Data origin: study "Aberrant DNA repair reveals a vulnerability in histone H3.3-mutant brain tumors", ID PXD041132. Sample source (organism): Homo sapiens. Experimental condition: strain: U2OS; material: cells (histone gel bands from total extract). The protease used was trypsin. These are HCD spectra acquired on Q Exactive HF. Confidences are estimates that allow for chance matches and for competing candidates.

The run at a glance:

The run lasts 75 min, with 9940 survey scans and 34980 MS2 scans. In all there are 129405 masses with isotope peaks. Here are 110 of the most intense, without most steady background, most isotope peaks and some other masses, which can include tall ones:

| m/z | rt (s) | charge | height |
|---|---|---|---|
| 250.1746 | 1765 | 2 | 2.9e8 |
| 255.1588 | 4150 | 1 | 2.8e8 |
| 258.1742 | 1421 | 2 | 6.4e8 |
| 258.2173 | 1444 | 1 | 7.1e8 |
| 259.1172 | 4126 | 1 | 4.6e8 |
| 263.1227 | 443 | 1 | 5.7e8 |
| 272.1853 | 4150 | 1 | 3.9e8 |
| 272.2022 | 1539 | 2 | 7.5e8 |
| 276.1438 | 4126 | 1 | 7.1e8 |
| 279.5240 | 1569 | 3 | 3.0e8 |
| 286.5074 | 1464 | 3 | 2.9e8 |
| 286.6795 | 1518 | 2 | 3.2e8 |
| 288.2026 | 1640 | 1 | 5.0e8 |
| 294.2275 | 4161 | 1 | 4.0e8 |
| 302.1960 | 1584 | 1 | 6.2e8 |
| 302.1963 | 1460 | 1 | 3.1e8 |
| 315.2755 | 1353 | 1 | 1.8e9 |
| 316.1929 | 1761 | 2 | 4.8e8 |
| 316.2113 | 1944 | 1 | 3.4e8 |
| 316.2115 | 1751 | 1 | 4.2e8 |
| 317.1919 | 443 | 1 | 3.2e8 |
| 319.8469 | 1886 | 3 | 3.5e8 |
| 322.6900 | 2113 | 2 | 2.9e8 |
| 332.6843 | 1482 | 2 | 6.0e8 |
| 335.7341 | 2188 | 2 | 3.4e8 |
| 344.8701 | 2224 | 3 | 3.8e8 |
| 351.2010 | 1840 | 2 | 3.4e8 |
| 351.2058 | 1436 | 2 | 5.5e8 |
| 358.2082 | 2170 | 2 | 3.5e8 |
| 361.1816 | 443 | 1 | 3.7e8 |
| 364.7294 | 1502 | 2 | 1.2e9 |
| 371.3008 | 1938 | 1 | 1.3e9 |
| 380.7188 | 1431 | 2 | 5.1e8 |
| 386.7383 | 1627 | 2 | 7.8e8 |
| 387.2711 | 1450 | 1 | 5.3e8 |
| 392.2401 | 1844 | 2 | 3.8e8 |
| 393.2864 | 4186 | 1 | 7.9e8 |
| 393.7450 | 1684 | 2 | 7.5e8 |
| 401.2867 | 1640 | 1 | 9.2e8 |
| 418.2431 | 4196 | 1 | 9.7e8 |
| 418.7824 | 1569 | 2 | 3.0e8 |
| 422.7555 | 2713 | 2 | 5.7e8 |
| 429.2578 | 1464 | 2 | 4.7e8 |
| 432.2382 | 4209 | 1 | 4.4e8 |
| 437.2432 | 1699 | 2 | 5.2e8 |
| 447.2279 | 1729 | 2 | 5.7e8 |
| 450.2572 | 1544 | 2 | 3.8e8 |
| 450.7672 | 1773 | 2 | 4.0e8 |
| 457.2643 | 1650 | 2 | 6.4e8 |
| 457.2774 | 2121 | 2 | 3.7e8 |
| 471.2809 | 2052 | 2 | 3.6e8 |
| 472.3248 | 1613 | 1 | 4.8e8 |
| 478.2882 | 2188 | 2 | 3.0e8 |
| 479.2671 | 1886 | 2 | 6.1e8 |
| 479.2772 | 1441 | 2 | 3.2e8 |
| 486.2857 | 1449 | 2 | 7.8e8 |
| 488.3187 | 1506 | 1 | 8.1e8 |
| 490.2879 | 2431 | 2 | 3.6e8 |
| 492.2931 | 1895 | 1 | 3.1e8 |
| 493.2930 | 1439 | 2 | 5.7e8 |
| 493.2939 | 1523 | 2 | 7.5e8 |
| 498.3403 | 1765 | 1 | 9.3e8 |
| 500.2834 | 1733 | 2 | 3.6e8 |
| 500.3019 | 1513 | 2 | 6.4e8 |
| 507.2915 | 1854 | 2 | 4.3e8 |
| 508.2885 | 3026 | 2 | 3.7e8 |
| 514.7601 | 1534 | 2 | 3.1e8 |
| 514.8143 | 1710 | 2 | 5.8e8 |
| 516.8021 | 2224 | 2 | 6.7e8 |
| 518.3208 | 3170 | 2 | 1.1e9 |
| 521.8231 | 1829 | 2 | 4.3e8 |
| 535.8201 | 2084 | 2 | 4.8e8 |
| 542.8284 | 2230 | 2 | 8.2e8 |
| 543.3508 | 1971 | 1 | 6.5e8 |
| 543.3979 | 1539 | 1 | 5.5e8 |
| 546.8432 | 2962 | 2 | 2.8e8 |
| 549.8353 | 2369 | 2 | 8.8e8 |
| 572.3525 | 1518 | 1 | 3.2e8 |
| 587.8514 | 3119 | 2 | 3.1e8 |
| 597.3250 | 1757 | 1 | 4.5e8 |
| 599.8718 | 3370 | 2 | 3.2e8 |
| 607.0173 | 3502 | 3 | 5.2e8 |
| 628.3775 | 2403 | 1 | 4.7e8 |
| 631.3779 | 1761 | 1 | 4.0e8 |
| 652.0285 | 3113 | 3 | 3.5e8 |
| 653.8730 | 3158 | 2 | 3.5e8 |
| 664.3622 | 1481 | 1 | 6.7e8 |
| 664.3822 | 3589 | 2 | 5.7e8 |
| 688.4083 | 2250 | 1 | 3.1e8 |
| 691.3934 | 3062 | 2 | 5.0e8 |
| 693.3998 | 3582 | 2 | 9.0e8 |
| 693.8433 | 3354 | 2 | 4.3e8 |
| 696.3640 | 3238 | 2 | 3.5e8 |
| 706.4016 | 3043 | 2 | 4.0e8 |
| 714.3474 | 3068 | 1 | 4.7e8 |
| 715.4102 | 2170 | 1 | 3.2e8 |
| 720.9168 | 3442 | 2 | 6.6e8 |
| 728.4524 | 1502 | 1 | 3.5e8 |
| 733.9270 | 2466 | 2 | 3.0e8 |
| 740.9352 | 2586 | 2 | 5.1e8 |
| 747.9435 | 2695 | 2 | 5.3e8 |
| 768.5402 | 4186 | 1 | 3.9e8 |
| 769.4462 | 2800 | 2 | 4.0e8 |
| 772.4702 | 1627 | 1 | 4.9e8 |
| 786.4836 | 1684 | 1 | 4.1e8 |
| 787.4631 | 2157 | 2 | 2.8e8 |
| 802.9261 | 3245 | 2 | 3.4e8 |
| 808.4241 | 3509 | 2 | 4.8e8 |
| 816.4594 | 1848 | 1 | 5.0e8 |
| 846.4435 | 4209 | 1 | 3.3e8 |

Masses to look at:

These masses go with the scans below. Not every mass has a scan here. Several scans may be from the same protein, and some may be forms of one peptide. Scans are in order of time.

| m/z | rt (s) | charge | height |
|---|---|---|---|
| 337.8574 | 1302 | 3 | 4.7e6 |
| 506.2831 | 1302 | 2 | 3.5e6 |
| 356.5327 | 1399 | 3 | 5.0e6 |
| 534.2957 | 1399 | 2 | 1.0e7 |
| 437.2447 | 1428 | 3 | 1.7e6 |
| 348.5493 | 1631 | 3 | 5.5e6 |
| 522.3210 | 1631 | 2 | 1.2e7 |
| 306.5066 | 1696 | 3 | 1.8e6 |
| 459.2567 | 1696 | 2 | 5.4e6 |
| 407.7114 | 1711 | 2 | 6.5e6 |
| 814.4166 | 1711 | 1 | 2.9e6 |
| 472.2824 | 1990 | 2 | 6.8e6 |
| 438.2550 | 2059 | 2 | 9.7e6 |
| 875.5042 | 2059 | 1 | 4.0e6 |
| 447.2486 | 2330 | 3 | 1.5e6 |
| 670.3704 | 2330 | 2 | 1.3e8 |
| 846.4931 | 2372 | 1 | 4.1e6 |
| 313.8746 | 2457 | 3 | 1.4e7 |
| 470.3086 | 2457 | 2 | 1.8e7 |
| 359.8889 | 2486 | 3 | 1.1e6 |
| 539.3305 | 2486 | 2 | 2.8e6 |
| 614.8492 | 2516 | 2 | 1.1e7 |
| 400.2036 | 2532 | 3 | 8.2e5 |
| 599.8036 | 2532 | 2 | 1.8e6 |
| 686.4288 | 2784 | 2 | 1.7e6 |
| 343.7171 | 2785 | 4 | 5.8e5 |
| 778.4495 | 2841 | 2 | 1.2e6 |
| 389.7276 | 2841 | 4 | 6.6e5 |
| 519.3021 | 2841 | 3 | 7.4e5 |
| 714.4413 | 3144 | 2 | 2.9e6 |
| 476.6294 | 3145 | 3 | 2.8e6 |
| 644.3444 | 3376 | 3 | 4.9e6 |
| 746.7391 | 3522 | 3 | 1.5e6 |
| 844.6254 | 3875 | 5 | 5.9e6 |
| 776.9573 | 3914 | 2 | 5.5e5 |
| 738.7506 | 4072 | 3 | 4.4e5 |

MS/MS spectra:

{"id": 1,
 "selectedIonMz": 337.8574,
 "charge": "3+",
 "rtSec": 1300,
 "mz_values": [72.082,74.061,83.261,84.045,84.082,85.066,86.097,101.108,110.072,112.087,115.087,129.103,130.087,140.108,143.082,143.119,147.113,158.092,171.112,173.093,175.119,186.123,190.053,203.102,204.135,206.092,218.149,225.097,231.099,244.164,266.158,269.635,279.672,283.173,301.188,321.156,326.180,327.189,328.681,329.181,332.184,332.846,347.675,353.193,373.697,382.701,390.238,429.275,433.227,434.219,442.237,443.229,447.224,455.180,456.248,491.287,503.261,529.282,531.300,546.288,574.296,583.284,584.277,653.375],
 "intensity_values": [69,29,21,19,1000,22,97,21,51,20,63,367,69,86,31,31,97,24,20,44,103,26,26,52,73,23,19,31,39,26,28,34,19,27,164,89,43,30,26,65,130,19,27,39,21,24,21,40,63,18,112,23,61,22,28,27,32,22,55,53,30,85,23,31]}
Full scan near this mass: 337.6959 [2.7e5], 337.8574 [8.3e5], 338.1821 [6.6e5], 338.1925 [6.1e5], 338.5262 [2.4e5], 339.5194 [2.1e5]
Assignments: y_1 = 147.113, y_1(2+) = 74.061, y_2 = 204.135, y_3 = 301.188, y_6 = 653.375, y_6(2+) = 327.189, y_8(2+) = 442.237, b_5 = 583.284, b_8(2+) = 433.227, y_1-18 = 129.103, y_1-17 = 130.087, y_2-18 = 186.123, a_1 = 101.108, precursor-17(3+) = 332.184, internal SHK = 353.193, imm. E-18 = 84.045, imm. K-17 = 84.082, imm. H = 110.072
Peptide matches:
1. KTESHKPGK (very high, 99%)
Protein: Histone H2A type 2-B (H2AC21, Q8IUE6)

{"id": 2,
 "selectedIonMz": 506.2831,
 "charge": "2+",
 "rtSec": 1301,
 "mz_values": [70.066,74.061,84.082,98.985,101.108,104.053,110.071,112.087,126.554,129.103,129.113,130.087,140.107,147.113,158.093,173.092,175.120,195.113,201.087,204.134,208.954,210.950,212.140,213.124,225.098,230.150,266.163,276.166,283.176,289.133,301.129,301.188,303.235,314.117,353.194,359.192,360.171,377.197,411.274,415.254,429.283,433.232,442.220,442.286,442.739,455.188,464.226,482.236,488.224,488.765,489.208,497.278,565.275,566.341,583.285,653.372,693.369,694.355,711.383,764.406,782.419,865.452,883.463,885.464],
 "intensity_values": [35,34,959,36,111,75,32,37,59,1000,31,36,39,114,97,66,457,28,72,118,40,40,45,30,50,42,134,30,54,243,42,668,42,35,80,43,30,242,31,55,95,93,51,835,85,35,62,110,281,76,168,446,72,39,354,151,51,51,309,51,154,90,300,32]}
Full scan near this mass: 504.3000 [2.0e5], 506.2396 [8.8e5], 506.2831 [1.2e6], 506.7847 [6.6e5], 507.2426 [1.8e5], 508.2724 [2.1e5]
The same neutral mass as scan 1, in a different charge state and at about the same time. Recurring here: that scan's b_5, b_8(2+), y_1, y_2, y_3 and y_6.
Assignments: y_1 = 147.113, y_2 = 204.134, y_3 = 301.188, y_4 = 429.283, y_5 = 566.341, y_6 = 653.372, y_7 = 782.419, y_8 = 883.463, b_2 = 230.150, b_3 = 359.192, b_5 = 583.285, b_6 = 711.383, b_8 = 865.452, b_8(2+) = 433.232, y_1-18 = 129.103, y_1-17 = 130.087, y_3-18 = 283.176, y_4-18 = 411.274, y_7-18 = 764.406, b_2-18 = 212.140, b_2-17 = 213.124, b_5-18 = 565.275, b_6-18 = 693.369, b_6-17 = 694.355, a_1 = 101.108, precursor-18(2+) = 497.278, internal SHK = 353.194, internal TESH = 455.188, internal ESHK = 482.236, imm. P = 70.066, imm. T = 74.061, imm. K-17 = 84.082, imm. H = 110.071
Peptide matches:
1. KTESHKPGK (very high, 99%)
Protein: Histone H2A type 2-B (H2AC21, Q8IUE6)

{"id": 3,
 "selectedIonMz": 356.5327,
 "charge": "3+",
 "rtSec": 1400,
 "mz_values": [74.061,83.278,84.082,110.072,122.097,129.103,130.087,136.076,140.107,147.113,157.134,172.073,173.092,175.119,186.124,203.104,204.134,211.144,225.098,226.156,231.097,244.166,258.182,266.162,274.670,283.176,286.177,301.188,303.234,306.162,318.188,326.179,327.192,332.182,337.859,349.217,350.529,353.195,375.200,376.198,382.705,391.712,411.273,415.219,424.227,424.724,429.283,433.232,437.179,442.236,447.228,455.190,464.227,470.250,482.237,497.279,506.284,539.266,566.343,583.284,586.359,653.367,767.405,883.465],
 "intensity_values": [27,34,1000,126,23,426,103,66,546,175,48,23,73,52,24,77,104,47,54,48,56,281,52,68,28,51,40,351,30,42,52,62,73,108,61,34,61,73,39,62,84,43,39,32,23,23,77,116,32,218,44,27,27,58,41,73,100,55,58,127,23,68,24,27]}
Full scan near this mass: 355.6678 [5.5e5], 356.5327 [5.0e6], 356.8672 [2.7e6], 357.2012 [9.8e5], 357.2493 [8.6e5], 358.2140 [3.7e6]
Relative to scan 2, this peptide measures about 56.02 Da heavier. The peaks in common include scan 2's y_1, y_2, y_3, y_4, y_5 and y_8. Moved by the same mass: that scan's b_2 to 286.177, b_3 to 415.219, b_6 to 767.405.
Assignments: y_1 = 147.113, y_1(2+) = 74.061, y_2 = 204.134, y_3 = 301.188, y_4 = 429.283, y_5 = 566.343, y_6(2+) = 327.192, y_7(2+) = 391.712, y_8 = 883.465, y_8(2+) = 442.236, b_2 = 286.177, b_3 = 415.219, b_6 = 767.405, y_1-18 = 129.103, y_1-17 = 130.087, y_2-18 = 186.124, y_3-18 = 283.176, y_4-18 = 411.273, y_6-18(2+) = 318.188, y_7-18(2+) = 382.705, y_8-18(2+) = 433.232, b_6-18(2+) = 375.200, a_1 = 157.134, a_2 = 258.182, precursor-18(3+) = 350.529, internal SHK = 353.195, internal TESH = 455.190, internal ESHK = 482.237, imm. K-17 = 84.082, imm. H = 110.072
Peptide matches:
1. K(prop)TESHKPGK (high, 85%)
Protein: Histone H2A type 2-B (H2AC21, Q8IUE6)

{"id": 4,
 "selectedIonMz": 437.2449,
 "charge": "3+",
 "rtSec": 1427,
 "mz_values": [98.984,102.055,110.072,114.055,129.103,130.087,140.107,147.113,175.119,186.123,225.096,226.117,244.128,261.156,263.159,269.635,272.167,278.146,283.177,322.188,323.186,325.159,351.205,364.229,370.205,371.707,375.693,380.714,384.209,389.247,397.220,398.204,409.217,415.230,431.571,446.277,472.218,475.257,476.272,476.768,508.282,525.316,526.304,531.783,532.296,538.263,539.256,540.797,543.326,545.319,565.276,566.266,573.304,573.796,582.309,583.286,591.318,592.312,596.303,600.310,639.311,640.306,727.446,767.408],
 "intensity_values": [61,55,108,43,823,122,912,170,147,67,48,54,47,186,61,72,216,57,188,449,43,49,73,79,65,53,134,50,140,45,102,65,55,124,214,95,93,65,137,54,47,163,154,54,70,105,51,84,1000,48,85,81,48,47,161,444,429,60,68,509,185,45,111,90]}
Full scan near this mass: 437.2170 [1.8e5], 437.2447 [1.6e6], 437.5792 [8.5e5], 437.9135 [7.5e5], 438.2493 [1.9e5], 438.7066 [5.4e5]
Relative to scan 3, the neutral mass is about 242.14 Da heavier. The peaks in common include that scan's b_6 and y_1. Moved by the same mass: scan 3's y_2 to 446.277 (y_4 here), y_3 to 543.326 (y_5 here).
Assignments: y_1 = 147.113, y_2 = 261.156, y_3 = 389.247, y_4 = 446.277, y_5 = 543.326, y_5(2+) = 272.167, y_6 = 727.446, y_6(2+) = 364.229, y_8(2+) = 476.272, y_9(2+) = 540.797, y_10(2+) = 591.318, b_5 = 583.286, b_6 = 767.408, b_6(2+) = 384.209, b_10(2+) = 582.309, y_1-18 = 129.103, y_1-17 = 130.087, y_2-17 = 244.128, y_5-17 = 526.304, y_9-18(2+) = 531.783, b_5-18 = 565.276, b_5-17 = 566.266, b_6-17(2+) = 375.693, b_10-18(2+) = 573.304, b_10-17(2+) = 573.796, precursor-17(3+) = 431.571, internal GK = 186.123, internal PGK = 283.177, internal HK(prop) = 322.188, internal PGKN = 397.220, internal ESHK(prop) = 538.263, imm. E = 102.055, imm. H = 110.072
Peptide matches:
1. KTESHK(prop)PGKNK (high, 90%)
Protein: Histone H2A type 2-B (H2AC21, Q8IUE6)

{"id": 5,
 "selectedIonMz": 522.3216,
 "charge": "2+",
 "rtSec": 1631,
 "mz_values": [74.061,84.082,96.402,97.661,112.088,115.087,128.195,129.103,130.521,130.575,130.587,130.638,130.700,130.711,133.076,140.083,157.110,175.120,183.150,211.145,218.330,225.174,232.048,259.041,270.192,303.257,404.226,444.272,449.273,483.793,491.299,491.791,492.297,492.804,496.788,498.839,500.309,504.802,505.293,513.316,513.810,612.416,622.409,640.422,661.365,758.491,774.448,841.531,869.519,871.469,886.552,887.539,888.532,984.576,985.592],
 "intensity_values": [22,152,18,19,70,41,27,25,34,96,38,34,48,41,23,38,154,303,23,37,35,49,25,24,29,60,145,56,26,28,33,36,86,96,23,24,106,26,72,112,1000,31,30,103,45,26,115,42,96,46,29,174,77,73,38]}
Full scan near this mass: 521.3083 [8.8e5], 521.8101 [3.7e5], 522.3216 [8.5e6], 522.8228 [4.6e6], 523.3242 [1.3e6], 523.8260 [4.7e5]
Assignments: y_1 = 175.120, y_3 = 404.226, y_5 = 661.365, y_6 = 774.448, y_7 = 887.539, y_7(2+) = 444.272, b_2 = 270.192, b_5 = 640.422, b_7 = 869.519, y_1-18 = 157.110, b_5-18 = 622.409, a_5 = 612.416, a_7 = 841.531, precursor-18(2+) = 513.316, precursor-17(2+) = 513.810, imm. T = 74.061, imm. K-17 = 84.082, imm. R-17 = 112.088
Peptide matches:
1. RIIKETQR (high, 95%)
Protein: Ubiquitin-conjugating enzyme E2 N (UBE2N, P61088) (or a close relative)

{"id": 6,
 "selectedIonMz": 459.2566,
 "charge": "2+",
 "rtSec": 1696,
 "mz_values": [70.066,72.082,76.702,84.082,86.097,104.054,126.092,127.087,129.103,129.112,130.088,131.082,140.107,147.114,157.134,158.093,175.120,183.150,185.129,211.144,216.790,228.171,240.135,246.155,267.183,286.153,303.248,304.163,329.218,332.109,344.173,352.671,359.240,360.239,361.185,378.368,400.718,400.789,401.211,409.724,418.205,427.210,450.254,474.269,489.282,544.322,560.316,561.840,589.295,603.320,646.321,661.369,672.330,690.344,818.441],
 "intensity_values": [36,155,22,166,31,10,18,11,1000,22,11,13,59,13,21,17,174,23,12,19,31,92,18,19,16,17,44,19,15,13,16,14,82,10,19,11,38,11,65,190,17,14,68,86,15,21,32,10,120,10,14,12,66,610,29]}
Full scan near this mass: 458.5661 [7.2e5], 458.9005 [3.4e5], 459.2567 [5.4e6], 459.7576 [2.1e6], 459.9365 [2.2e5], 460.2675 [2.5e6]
Assignments: y_1 = 175.120, y_2 = 246.155, y_3 = 359.240, y_4 = 474.269, y_5 = 589.295, y_6 = 690.344, y_7 = 818.441, y_7(2+) = 409.724, b_2 = 228.171, b_3 = 329.218, y_1-17 = 158.093, y_6-18 = 672.330, y_7-18(2+) = 400.718, y_7-17(2+) = 401.211, b_2-17 = 211.144, precursor-18(2+) = 450.254, internal IA-28 = 157.134, internal IA = 185.129, internal TDD = 332.109, imm. V = 72.082, imm. K-17 = 84.082, imm. L/I = 86.097
Peptide matches:
1. VKTDDIAR (very high, 99%)
Protein: Protein FAM98B (FAM98B, Q52LJ0)

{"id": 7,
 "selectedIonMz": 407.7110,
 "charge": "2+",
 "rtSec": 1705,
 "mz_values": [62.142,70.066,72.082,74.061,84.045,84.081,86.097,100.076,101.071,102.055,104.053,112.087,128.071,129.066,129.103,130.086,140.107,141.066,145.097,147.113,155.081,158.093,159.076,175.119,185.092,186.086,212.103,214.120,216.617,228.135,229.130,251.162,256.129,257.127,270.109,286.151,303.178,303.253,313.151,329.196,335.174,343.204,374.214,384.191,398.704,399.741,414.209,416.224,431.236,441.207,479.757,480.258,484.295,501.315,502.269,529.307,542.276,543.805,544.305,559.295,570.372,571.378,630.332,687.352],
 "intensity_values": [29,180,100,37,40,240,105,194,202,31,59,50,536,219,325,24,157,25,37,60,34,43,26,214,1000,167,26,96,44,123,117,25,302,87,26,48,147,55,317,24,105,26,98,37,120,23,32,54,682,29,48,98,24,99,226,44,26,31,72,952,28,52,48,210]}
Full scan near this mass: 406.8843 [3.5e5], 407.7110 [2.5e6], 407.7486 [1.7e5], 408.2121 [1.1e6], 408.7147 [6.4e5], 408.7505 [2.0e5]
Assignments: y_1 = 175.119, y_2 = 303.178, y_3 = 374.214, y_4 = 502.269, b_3 = 313.151, b_4 = 441.207, y_1-17 = 158.093, y_2-17 = 286.151, a_1 = 101.071, precursor-18(2+) = 398.704, imm. P = 70.066, imm. Q-17 = 84.045, imm. R-17 = 112.087
Peptide matches:
1. QPSQAQR (high, 90%)
Protein: Tetratricopeptide repeat protein 19, mitochondrial (TTC19, Q6DKK2)

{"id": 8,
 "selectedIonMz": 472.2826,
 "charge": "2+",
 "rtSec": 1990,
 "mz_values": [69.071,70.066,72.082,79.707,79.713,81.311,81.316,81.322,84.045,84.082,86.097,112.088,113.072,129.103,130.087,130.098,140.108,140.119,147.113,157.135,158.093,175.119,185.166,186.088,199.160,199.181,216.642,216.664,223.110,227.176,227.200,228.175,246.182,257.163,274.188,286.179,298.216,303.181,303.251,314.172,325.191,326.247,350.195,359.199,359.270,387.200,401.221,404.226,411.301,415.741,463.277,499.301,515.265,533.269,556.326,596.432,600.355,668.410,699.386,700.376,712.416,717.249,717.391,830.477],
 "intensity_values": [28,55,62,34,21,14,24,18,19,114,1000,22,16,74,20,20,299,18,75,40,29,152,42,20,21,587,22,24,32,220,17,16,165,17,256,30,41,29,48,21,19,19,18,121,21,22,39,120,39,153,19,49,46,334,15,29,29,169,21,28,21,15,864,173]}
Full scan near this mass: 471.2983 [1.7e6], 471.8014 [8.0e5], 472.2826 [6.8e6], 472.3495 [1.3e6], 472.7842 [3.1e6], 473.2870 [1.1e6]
Assignments: y_1 = 175.119, y_2 = 303.181, y_3 = 404.226, y_4 = 533.269, y_5 = 717.391, y_5(2+) = 359.199, y_6 = 830.477, y_6(2+) = 415.741, b_2 = 227.176, b_3 = 411.301, y_1-17 = 158.093, y_3-17 = 387.200, y_5-18 = 699.386, y_5-18(2+) = 350.195, a_2 = 199.181, precursor-18(2+) = 463.277, internal K(prop)E-28 = 286.179, internal IK(prop) = 298.216, internal K(prop)E = 314.172, imm. E-18 = 84.045, imm. L/I = 86.097, imm. R-17 = 112.088
Peptide matches:
1. IIK(prop)ETQR (high, 90%)
Protein: Ubiquitin-conjugating enzyme E2 N (UBE2N, P61088) (or a close relative)

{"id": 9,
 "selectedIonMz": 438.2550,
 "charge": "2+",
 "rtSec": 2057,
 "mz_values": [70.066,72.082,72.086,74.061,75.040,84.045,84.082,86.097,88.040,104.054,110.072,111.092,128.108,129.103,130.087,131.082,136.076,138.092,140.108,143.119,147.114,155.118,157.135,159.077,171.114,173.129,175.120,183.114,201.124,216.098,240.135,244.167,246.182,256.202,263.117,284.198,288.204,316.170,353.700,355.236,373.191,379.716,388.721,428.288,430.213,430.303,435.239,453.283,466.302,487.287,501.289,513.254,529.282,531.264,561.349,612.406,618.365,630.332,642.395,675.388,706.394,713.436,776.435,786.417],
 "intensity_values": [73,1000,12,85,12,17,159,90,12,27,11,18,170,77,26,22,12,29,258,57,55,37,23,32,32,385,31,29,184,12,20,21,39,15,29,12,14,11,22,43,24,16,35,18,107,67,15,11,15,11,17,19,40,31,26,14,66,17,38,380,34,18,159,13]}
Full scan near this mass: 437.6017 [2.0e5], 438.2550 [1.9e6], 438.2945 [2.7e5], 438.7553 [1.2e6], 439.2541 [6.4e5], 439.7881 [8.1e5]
Assignments: y_1 = 147.114, y_2 = 246.182, y_3 = 430.303, y_4 = 561.349, y_5 = 618.365, y_6 = 675.388, y_7 = 776.435, y_7(2+) = 388.721, b_2 = 201.124, b_6 = 630.332, y_1-18 = 129.103, y_1-17 = 130.087, y_7-18(2+) = 379.716, b_2-18 = 183.114, b_3-18 = 240.135, a_2 = 173.129, internal TG-28 = 131.082, internal TG = 159.077, internal TGG = 216.098, internal K(prop)V-28 = 256.202, internal K(prop)V = 284.198, internal MK(prop) = 316.170, internal GMK(prop) = 373.191, internal GGMK(prop) = 430.213, imm. V = 72.082, imm. T = 74.061, imm. K-17 = 84.082, imm. M = 104.054
Peptide matches:
1. VTGGMK(prop)VK (high, 90%)
Protein: Small ribosomal subunit protein uS11 (RPS14, P62263)

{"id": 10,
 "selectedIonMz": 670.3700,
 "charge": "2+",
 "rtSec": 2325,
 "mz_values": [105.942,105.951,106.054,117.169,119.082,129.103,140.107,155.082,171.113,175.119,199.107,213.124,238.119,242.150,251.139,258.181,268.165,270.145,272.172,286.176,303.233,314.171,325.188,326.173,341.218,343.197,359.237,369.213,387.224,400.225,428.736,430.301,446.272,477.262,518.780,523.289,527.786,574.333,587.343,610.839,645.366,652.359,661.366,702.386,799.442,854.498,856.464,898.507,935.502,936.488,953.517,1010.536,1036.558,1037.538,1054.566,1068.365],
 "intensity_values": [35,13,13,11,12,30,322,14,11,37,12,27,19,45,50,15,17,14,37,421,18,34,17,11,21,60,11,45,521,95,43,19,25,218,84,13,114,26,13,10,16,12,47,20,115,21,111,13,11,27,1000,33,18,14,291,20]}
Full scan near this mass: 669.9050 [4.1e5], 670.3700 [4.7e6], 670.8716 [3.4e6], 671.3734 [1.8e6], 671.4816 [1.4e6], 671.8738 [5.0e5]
Assignments: y_1 = 175.119, y_3 = 359.237, y_4 = 446.272, y_5 = 574.333, y_6 = 645.366, y_7 = 702.386, y_8 = 799.442, y_8(2+) = 400.225, y_9 = 856.464, y_9(2+) = 428.736, y_10 = 953.517, y_10(2+) = 477.262, y_11 = 1054.566, y_11(2+) = 527.786, b_2 = 286.176, b_3 = 387.224, y_10-18 = 935.502, y_10-17 = 936.488, y_11-18 = 1036.558, y_11-17 = 1037.538, y_11-18(2+) = 518.780, y_12-18(2+) = 610.839, b_2-18 = 268.165, b_3-18 = 369.213, b_5-18 = 523.289, a_2 = 258.181, precursor-18(2+) = 661.366, internal PG = 155.082, internal TP-28 = 171.113, internal TP = 199.107
Peptide matches:
1. TK(prop)TPGPGAQSALR (high, 90%)
Protein: Small ribosomal subunit protein uS11 (RPS14, P62263)

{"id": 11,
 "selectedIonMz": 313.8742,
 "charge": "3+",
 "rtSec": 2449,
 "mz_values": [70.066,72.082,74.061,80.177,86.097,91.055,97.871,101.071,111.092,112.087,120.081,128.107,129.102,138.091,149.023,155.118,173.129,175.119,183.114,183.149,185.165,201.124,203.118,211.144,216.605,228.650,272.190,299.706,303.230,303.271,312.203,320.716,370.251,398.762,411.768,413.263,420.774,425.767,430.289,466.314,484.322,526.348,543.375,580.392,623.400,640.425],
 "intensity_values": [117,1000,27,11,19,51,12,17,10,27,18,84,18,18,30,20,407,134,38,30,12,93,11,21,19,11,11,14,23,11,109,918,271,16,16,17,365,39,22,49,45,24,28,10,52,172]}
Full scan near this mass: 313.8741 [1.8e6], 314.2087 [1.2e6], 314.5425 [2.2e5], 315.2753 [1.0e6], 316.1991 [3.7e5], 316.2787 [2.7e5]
Assignments: y_1 = 175.119, y_3 = 430.289, y_4 = 543.375, y_4(2+) = 272.190, y_5 = 640.425, y_5(2+) = 320.716, y_6(2+) = 370.251, y_7(2+) = 420.774, b_2 = 201.124, y_3-17 = 413.263, y_4-17 = 526.348, y_5-17 = 623.400, y_5-17(2+) = 312.203, y_7-18(2+) = 411.768, b_2-18 = 183.114, a_2 = 173.129, internal PL-28 = 183.149, internal PL = 211.144, internal PLVR = 466.314, imm. P = 70.066, imm. V = 72.082, imm. T = 74.061, imm. L/I = 86.097, imm. R-17 = 112.087
Peptide matches:
1. VTVPLVRR (very high, 99%)
Protein: RNA-binding protein Raly (RALY, Q9UKM9)

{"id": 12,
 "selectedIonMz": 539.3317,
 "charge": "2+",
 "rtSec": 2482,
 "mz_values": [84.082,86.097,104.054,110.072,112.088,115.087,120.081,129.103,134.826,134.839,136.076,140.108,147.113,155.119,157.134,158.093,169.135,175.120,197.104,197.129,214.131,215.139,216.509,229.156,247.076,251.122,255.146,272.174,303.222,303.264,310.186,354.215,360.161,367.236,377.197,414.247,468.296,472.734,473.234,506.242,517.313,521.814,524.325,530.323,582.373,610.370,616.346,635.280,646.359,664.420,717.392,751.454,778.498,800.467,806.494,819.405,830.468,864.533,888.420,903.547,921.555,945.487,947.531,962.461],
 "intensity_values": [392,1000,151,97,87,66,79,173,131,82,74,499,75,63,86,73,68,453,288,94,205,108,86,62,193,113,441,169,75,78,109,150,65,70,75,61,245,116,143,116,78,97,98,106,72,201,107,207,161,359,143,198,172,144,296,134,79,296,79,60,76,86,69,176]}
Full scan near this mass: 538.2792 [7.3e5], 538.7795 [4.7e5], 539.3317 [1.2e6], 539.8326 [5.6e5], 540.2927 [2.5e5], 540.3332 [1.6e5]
Assignments: y_1 = 175.120, y_2 = 272.174, y_4 = 468.296, y_6 = 664.420, y_7 = 751.454, y_8 = 864.533, b_2 = 214.131, b_4 = 414.247, b_6 = 610.370, b_7(2+) = 354.215, b_8 = 806.494, b_9 = 903.547, y_1-17 = 158.093, y_2-17 = 255.146, b_2-17 = 197.104, b_3-17 = 310.186, a_6 = 582.373, a_8 = 778.498, precursor-18(2+) = 530.323, internal PV-28 = 169.135, internal PV = 197.129, imm. L/I = 86.097, imm. R-17 = 112.088
Peptide matches:
1. GRLSPVPVPR (very high, 99%)
Protein: RNA-binding protein Raly (RALY, Q9UKM9)

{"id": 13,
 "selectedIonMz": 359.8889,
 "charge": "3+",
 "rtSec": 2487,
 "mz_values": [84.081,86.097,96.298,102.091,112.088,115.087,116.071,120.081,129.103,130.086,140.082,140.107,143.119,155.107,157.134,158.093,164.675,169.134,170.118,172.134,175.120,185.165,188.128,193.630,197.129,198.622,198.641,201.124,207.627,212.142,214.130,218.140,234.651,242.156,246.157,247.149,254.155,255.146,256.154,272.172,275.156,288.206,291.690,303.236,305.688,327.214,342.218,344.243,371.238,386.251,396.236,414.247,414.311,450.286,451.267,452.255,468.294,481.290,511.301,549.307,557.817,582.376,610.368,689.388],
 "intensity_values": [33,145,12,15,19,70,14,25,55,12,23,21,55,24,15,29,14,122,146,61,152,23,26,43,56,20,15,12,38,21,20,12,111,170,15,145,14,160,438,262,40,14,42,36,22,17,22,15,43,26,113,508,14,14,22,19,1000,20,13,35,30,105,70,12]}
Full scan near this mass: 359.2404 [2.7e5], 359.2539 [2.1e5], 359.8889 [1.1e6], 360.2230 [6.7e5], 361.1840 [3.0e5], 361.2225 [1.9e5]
Same neutral mass as scan 12, at another charge and at about the same time. Recurring here: scan 12's b_2, b_4, b_6, y_1, y_2 and y_4.
Assignments: y_1 = 175.120, y_2 = 272.172, y_3 = 371.238, y_4 = 468.294, y_4(2+) = 234.651, b_2 = 214.130, b_3 = 327.214, b_4 = 414.247, b_4(2+) = 207.627, b_5 = 511.301, b_5(2+) = 256.154, b_6 = 610.368, b_6(2+) = 305.688, y_1-17 = 158.093, y_2-17 = 255.146, y_4-18 = 450.286, y_4-17 = 451.267, b_3-18(2+) = 155.107, b_4-18 = 396.236, b_4-18(2+) = 198.622, b_5-18(2+) = 247.149, a_4 = 386.251, a_6 = 582.376, internal PV-28 = 169.134, internal PV = 197.129, internal LS = 201.124, imm. L/I = 86.097, imm. R-17 = 112.088
Peptide matches:
1. GRLSPVPVPR (very high, 99%)
Protein: RNA-binding protein Raly (RALY, Q9UKM9)

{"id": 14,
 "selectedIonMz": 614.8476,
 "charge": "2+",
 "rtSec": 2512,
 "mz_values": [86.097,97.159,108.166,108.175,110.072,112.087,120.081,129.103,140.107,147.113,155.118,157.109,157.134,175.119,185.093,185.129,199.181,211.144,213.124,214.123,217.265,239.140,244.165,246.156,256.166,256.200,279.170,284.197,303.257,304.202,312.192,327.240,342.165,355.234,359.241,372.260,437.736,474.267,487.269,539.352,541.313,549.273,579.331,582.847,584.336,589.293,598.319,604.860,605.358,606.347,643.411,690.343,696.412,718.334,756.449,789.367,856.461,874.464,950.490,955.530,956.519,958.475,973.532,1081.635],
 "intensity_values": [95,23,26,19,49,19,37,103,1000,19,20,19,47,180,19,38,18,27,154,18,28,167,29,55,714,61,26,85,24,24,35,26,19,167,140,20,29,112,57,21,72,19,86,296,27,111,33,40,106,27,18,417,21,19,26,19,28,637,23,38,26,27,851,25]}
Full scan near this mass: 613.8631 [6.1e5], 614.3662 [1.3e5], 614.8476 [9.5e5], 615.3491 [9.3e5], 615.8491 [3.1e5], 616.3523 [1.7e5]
Relative to scan 6, the neutral mass is about 311.18 Da heavier. Shared peaks include that scan's y_1, y_2, y_3, y_4, y_5 and y_6. Moved by the same mass: scan 6's b_2 to 539.352 (b_4 here).
Assignments: y_1 = 175.119, y_2 = 246.156, y_3 = 359.241, y_4 = 474.267, y_5 = 589.293, y_6 = 690.343, y_7 = 874.464, y_7(2+) = 437.736, y_8 = 973.532, y_8(2+) = 487.269, y_9(2+) = 579.331, b_2 = 256.166, b_3 = 355.234, b_4 = 539.352, y_1-18 = 157.109, y_7-18 = 856.461, y_8-18 = 955.530, b_2-17 = 239.140, b_5-17(2+) = 312.192, a_3 = 327.240, internal IA-28 = 157.134, internal IA = 185.129, internal K(prop)V-28 = 256.200, internal K(prop)V = 284.197, imm. L/I = 86.097, imm. R-17 = 112.087
Peptide matches:
1. AK(prop)VK(prop)TDDIAR (high, 90%)
Protein: Protein FAM98B (FAM98B, Q52LJ0)

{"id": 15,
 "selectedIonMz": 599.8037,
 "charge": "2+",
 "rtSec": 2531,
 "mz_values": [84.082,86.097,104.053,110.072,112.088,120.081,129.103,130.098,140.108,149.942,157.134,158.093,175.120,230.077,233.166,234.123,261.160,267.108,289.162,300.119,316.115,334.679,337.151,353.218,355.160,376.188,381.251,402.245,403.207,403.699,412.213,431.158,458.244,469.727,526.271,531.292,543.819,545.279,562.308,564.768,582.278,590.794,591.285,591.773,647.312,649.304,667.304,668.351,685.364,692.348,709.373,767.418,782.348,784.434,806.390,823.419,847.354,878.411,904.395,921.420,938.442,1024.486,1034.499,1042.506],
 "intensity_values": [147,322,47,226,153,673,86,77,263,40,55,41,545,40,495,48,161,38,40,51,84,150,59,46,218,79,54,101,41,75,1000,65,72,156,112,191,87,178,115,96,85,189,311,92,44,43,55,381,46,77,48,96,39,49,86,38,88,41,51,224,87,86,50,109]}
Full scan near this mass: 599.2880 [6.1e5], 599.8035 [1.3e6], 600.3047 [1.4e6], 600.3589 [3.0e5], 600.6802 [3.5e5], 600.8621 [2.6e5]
Assignments: y_1 = 175.120, y_5 = 562.308, y_6 = 709.373, y_7 = 823.419, y_7(2+) = 412.213, y_8 = 938.442, y_8(2+) = 469.727, y_9(2+) = 526.271, b_2 = 261.160, b_3 = 376.188, b_9 = 1024.486, y_1-17 = 158.093, y_4-17 = 458.244, y_5-17 = 545.279, y_6-17 = 692.348, y_7-17 = 806.390, y_7-18(2+) = 403.207, y_7-17(2+) = 403.699, y_8-17 = 921.420, y_9-17 = 1034.499, a_2 = 233.166, precursor-18(2+) = 590.794, precursor-17(2+) = 591.285, internal DN = 230.077, imm. L/I = 86.097, imm. R-17 = 112.088, imm. F = 120.081
Peptide matches:
1. FLDNFSSGRR (very high, 99%)
Protein: Phosphopantothenate--cysteine ligase (PPCS, Q9HAB8)

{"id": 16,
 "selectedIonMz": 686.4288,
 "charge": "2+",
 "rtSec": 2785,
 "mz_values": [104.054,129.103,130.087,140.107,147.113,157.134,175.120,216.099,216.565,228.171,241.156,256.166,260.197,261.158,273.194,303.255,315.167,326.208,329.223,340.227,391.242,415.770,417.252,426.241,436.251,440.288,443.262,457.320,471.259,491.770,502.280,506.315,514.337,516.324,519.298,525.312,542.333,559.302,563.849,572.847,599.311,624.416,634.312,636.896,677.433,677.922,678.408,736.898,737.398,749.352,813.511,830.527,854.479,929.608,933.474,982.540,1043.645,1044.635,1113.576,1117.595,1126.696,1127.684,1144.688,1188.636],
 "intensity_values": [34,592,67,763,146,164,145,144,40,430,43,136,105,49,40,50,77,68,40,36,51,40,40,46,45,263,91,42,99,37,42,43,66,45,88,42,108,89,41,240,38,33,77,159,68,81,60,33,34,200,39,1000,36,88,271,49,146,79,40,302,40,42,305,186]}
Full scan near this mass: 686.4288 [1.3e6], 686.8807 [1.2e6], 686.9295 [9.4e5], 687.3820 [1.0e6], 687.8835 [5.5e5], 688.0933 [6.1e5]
Assignments: y_1 = 175.120, y_4 = 506.315, y_7 = 830.527, y_7(2+) = 415.770, y_8 = 929.608, y_9 = 1043.645, y_10 = 1144.688, y_10(2+) = 572.847, y_11(2+) = 636.896, b_2 = 228.171, b_3 = 329.223, b_4 = 443.262, b_5 = 542.333, b_10 = 1126.696, b_10(2+) = 563.849, y_7-17 = 813.511, b_4-17 = 426.241, b_5-17 = 525.312, a_5 = 514.337, precursor-18(2+) = 677.433, precursor-17(2+) = 677.922, internal TNV = 315.167
Peptide matches:
1. VKTNVPVKLFAR (very high, 99%)
Protein: RNA-binding protein Raly (RALY, Q9UKM9)

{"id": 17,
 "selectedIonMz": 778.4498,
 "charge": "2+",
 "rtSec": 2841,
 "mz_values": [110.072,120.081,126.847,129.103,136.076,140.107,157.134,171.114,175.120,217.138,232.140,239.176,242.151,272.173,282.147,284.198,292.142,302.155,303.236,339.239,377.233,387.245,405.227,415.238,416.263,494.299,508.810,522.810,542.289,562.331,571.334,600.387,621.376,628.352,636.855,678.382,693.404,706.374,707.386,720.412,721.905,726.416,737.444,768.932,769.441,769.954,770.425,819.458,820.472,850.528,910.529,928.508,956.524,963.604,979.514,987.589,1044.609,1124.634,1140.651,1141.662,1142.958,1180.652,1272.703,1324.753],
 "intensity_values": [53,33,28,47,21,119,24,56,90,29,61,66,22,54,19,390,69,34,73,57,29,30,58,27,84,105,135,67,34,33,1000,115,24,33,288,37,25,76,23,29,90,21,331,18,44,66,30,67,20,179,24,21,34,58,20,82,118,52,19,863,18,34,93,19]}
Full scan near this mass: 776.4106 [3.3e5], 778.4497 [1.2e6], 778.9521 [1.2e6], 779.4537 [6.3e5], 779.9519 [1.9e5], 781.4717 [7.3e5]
Assignments: y_1 = 175.120, y_2 = 232.140, y_3 = 416.263, y_4 = 600.387, y_5 = 737.444, y_6 = 850.528, y_7 = 987.589, y_7(2+) = 494.299, y_8 = 1044.609, y_8(2+) = 522.810, y_9 = 1141.662, y_9(2+) = 571.334, y_10 = 1272.703, y_10(2+) = 636.855, y_11(2+) = 693.404, y_12(2+) = 721.905, b_2 = 171.114, b_3 = 284.198, b_4 = 415.238, b_7 = 706.374, b_8 = 819.458, b_9 = 956.524, b_11 = 1324.753, y_5-17 = 720.412, y_9-17 = 1124.634, a_4 = 387.245, a_7 = 678.382, precursor-18(2+) = 769.441, internal K(prop)G = 242.151, internal PGH = 292.142, internal GIM = 302.155, internal PGHI = 405.227, internal PGHIH = 542.289, imm. H = 110.072
Peptide matches:
1. IGIMPGHIHK(prop)K(prop)GR (high, 90%)
Protein: Succinate--CoA ligase [ADP/GDP-forming] subunit alpha, mitochondrial (SUCLG1, P53597)

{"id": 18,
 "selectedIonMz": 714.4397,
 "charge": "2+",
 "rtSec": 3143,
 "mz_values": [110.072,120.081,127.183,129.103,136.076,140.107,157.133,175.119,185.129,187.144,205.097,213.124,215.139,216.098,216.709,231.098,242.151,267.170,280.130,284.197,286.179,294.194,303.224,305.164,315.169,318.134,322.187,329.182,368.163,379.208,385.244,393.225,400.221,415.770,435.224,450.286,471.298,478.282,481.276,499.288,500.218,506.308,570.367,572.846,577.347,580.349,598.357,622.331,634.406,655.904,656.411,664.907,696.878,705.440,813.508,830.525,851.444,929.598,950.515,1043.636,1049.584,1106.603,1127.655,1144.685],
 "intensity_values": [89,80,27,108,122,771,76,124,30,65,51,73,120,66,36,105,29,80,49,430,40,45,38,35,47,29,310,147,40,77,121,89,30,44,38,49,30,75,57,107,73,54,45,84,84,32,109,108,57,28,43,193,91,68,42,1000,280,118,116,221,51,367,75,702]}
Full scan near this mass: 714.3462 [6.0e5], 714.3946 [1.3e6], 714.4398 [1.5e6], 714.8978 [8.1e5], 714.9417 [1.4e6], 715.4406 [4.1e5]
Compared with scan 16, the neutral mass is about 56.02 Da heavier. Shared peaks include that scan's y_1, y_4, y_7, y_7(2+), y_8, y_9, y_10 and y_10(2+). Moved by the same mass, divided by the ion's charge: scan 16's b_2 to 284.197, b_3 to 385.244, b_4 to 499.288, b_5 to 598.357, y_11(2+) to 664.907.
Assignments: y_1 = 175.119, y_3 = 393.225, y_4 = 506.308, y_5 = 634.406, y_7 = 830.525, y_7(2+) = 415.770, y_8 = 929.598, y_9 = 1043.636, y_10 = 1144.685, y_10(2+) = 572.846, y_11(2+) = 664.907, b_2 = 284.197, b_3 = 385.244, b_4 = 499.288, b_5 = 598.357, y_10-17 = 1127.655, y_11-18(2+) = 655.904, b_2-17 = 267.170, b_4-18 = 481.276, b_5-18 = 580.349, precursor-18(2+) = 705.440, internal TN = 216.098, internal K(prop)T = 286.179, internal TNV = 315.169, internal K(prop)TN = 400.221, internal PVKLFA = 656.411, imm. F = 120.081
Peptide matches:
1. VK(prop)TNVPVKLFAR (high, 90%)
Protein: RNA-binding protein Raly (RALY, Q9UKM9)

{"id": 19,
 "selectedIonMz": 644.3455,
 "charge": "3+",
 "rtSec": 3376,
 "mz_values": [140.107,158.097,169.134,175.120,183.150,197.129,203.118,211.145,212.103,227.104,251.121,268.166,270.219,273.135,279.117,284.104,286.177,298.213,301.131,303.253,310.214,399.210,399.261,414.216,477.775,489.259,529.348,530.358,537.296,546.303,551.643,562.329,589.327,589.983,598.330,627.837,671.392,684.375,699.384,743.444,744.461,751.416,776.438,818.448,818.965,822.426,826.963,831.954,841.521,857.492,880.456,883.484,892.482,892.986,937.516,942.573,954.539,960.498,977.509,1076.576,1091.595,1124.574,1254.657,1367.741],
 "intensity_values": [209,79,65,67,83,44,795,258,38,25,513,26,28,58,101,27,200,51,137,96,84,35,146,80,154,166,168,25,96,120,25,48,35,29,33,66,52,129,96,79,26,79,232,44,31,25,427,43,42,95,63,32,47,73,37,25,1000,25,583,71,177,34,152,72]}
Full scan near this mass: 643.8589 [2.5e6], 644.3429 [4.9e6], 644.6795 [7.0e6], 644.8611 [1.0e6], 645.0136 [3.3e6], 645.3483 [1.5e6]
Assignments: y_1 = 175.120, y_4 = 529.348, y_6 = 743.444, y_7 = 857.492, y_8 = 954.539, y_8(2+) = 477.775, y_9 = 1091.595, y_9(2+) = 546.303, y_10 = 1254.657, y_10(2+) = 627.837, y_11 = 1367.741, y_11(2+) = 684.375, y_12(2+) = 776.438, y_13(2+) = 826.963, y_13(3+) = 551.643, y_14(2+) = 892.482, b_2 = 279.117, b_7 = 977.509, b_7(2+) = 489.259, y_8-17 = 937.516, y_9-18(2+) = 537.296, y_13-17(2+) = 818.448, y_14-18(2+) = 883.484, b_6-18 = 822.426, a_2 = 251.121, internal PN = 212.103, internal TK(prop)-18 = 268.166, internal K(prop)I-28 = 270.219, internal YH-28 = 273.135, internal TK(prop) = 286.177, internal K(prop)I = 298.213, internal YH = 301.131, internal TK(prop)I = 399.261, internal IYH = 414.216, internal TK(prop)IY = 562.329, y_14(2+) iso1 = 892.986
Peptide matches:
1. FMTK(prop)IYHPNVDK(prop)LGR (high, 90%)
Protein: Ubiquitin-conjugating enzyme E2 N (UBE2N, P61088)

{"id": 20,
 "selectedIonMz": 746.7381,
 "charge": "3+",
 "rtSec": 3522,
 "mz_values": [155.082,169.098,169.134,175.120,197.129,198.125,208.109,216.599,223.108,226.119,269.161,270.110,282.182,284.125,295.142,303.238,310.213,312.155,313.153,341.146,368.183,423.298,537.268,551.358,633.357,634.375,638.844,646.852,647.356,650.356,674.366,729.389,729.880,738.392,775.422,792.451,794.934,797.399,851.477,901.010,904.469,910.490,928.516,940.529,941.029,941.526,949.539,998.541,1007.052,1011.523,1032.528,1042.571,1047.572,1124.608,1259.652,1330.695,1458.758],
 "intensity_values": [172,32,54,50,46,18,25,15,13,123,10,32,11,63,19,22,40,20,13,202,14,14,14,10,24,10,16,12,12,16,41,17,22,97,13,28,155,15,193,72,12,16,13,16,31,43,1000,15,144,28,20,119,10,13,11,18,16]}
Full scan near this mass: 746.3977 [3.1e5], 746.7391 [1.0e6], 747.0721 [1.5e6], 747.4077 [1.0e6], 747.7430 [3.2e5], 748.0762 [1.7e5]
Assignments: y_1 = 175.120, y_7 = 792.451, y_11(2+) = 638.844, y_12(2+) = 674.366, y_13(2+) = 738.392, y_14(2+) = 794.934, y_15(2+) = 851.477, y_16(2+) = 901.010, y_17(2+) = 949.539, y_18(2+) = 1007.052, y_19(2+) = 1042.571, b_2 = 155.082, b_3 = 226.119, b_4 = 341.146, b_6 = 537.268, b_7 = 650.356, y_7-17 = 775.422, y_8-17 = 904.469, y_11-17 = 1259.652, y_12-17 = 1330.695, y_13-17 = 1458.758, y_13-18(2+) = 729.389, y_13-17(2+) = 729.880, y_17-18(2+) = 940.529, y_17-17(2+) = 941.029, y_18-17(2+) = 998.541, b_3-18 = 208.109, a_3 = 198.125, a_4 = 313.153, internal PA = 169.098, internal PV-28 = 169.134, internal PV = 197.129, internal PAD = 284.125, internal PVL = 310.213, internal DPV = 312.155, internal PVLL = 423.298, internal PVLLQ = 551.358, y_17-17(2+) iso1 = 941.526
Peptide matches:
1. GPADPVLLQAQVQEGFGSLRR (very high, 99%)
Protein: SAC3 domain-containing protein 1 (SAC3D1, A6NKF1)

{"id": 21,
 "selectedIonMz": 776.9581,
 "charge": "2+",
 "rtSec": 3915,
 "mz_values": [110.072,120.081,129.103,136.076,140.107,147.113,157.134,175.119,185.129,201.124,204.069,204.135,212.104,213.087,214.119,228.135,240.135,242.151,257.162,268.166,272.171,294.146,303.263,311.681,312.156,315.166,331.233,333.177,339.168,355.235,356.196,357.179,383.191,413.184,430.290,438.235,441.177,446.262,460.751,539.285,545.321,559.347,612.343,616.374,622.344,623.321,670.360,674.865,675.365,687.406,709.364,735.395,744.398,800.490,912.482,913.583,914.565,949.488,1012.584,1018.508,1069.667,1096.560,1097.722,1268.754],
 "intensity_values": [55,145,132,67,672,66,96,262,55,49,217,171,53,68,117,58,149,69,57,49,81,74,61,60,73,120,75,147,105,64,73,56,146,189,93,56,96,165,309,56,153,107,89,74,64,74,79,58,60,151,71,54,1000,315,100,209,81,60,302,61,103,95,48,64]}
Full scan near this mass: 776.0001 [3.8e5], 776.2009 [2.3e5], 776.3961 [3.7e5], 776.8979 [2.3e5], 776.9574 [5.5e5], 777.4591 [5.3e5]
Assignments: y_1 = 147.113, y_2 = 204.135, y_3 = 333.177, y_4 = 446.262, y_5 = 559.347, y_6 = 687.406, y_7 = 800.490, y_8 = 913.583, y_11 = 1268.754, b_3 = 214.119, y_3-18 = 315.166, b_7-17 = 623.321, b_11-18(2+) = 545.321, a_2 = 129.103, internal IIQ = 355.235, internal GNK(prop) = 356.196
Peptide matches:
1. VGGAGNK(prop)IIQLIEGK (high, 90%)
Protein: 3'(2'),5'-bisphosphate nucleotidase 1 (BPNT1, O95861)

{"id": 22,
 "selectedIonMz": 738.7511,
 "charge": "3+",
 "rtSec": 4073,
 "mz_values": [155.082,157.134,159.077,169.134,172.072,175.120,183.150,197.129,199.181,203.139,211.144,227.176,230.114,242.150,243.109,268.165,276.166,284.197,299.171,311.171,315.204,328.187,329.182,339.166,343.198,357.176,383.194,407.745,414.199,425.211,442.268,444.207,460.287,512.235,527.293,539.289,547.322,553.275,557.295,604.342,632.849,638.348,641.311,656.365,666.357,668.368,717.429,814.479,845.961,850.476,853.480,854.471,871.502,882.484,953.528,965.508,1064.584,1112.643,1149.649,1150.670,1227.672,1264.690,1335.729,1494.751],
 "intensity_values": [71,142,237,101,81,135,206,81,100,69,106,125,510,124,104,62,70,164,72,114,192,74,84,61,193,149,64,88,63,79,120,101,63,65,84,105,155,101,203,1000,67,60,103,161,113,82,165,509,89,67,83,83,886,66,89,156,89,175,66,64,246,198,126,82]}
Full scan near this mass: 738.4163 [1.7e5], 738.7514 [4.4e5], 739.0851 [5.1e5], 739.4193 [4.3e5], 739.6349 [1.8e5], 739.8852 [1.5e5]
Assignments: y_1 = 175.120, y_3 = 425.211, y_4 = 553.275, y_5 = 666.357, y_6 = 850.476, y_7 = 965.508, y_8 = 1064.584, y_12 = 1494.751, b_3 = 284.197, b_11 = 1150.670
Peptide matches:
1. LGLIPLISDDIVDK(prop)LQYSR (low, 40%)
Protein: DNA-directed RNA polymerase II subunit RPB3 (POLR2C, P19387), if the peptide is right

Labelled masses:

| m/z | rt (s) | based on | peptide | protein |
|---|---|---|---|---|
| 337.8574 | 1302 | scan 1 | KTESHKPGK | H2AC21 |
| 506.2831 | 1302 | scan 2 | KTESHKPGK | H2AC21 |
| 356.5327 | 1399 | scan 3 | K(prop)TESHKPGK | H2AC21 |
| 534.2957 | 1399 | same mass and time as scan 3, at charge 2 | K(prop)TESHKPGK | H2AC21 |
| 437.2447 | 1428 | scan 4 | KTESHK(prop)PGKNK | H2AC21 |
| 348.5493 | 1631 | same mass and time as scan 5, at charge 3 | RIIKETQR | UBE2N (or a close relative) |
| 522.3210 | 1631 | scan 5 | RIIKETQR | UBE2N (or a close relative) |
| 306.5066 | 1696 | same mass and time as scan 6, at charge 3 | VKTDDIAR | FAM98B |
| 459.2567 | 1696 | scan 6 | VKTDDIAR | FAM98B |
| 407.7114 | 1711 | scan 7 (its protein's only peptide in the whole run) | QPSQAQR | TTC19 (rests on one peptide) |
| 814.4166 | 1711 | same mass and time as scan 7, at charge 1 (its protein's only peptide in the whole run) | QPSQAQR | TTC19 (rests on one peptide) |
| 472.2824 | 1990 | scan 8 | IIK(prop)ETQR | UBE2N (or a close relative) |
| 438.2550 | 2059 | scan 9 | VTGGMK(prop)VK | RPS14 |
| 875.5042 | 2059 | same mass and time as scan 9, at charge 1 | VTGGMK(prop)VK | RPS14 |
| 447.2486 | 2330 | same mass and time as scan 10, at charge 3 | TK(prop)TPGPGAQSALR | RPS14 |
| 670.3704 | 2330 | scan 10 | TK(prop)TPGPGAQSALR | RPS14 |
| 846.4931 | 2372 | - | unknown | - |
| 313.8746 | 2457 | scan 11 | VTVPLVRR | RALY |
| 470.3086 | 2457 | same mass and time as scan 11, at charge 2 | VTVPLVRR | RALY |
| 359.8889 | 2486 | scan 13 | GRLSPVPVPR | RALY |
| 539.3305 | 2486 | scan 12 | GRLSPVPVPR | RALY |
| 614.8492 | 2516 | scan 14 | AK(prop)VK(prop)TDDIAR | FAM98B |
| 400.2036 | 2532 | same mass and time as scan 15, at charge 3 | FLDNFSSGRR | PPCS |
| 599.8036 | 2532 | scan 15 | FLDNFSSGRR | PPCS |
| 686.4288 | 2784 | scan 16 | VKTNVPVKLFAR | RALY |
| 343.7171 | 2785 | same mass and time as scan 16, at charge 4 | VKTNVPVKLFAR | RALY |
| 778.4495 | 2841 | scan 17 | IGIMPGHIHK(prop)K(prop)GR | SUCLG1 |
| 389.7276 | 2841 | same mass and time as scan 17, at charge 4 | IGIMPGHIHK(prop)K(prop)GR | SUCLG1 |
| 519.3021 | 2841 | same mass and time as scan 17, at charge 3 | IGIMPGHIHK(prop)K(prop)GR | SUCLG1 |
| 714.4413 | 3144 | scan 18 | VK(prop)TNVPVKLFAR | RALY |
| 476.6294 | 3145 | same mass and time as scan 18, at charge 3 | VK(prop)TNVPVKLFAR | RALY |
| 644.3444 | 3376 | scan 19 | FMTK(prop)IYHPNVDK(prop)LGR | UBE2N |
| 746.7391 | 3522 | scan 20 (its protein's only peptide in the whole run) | GPADPVLLQAQVQEGFGSLRR | SAC3D1 (rests on one peptide) |
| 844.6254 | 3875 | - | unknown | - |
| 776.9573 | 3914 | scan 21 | VGGAGNK(prop)IIQLIEGK | BPNT1 |
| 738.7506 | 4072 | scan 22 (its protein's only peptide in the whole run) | LGLIPLISDDIVDK(prop)LQYSR (only a guess) | POLR2C, if the peptide is right (rests on one peptide) |

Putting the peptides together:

- Scans 1, 2, 3 and 4: 2 peptides of Histone H2A type 2-B (H2AC21, Q8IUE6). These scans cover residues 120-130 of its 130 residues.
- Scans 5, 8 and 19: 3 peptides of Ubiquitin-conjugating enzyme E2 N (UBE2N, P61088). These scans cover residues 7-14 and 71-85 of its 152 residues. 2 of the peptides could also come from a close relative.
- Scans 6 and 14: 2 peptides of Protein FAM98B (FAM98B, Q52LJ0). These scans cover residues 242-251 of its 433 residues.
- Scans 9 and 10: 2 peptides of Small ribosomal subunit protein uS11 (RPS14, P62263). These scans cover residues 56-63 and 105-117 of its 151 residues.
- Scans 11, 12, 13, 16 and 18: 3 peptides of RNA-binding protein Raly (RALY, Q9UKM9). These scans cover residues 132-141 and 150-169 of its 306 residues.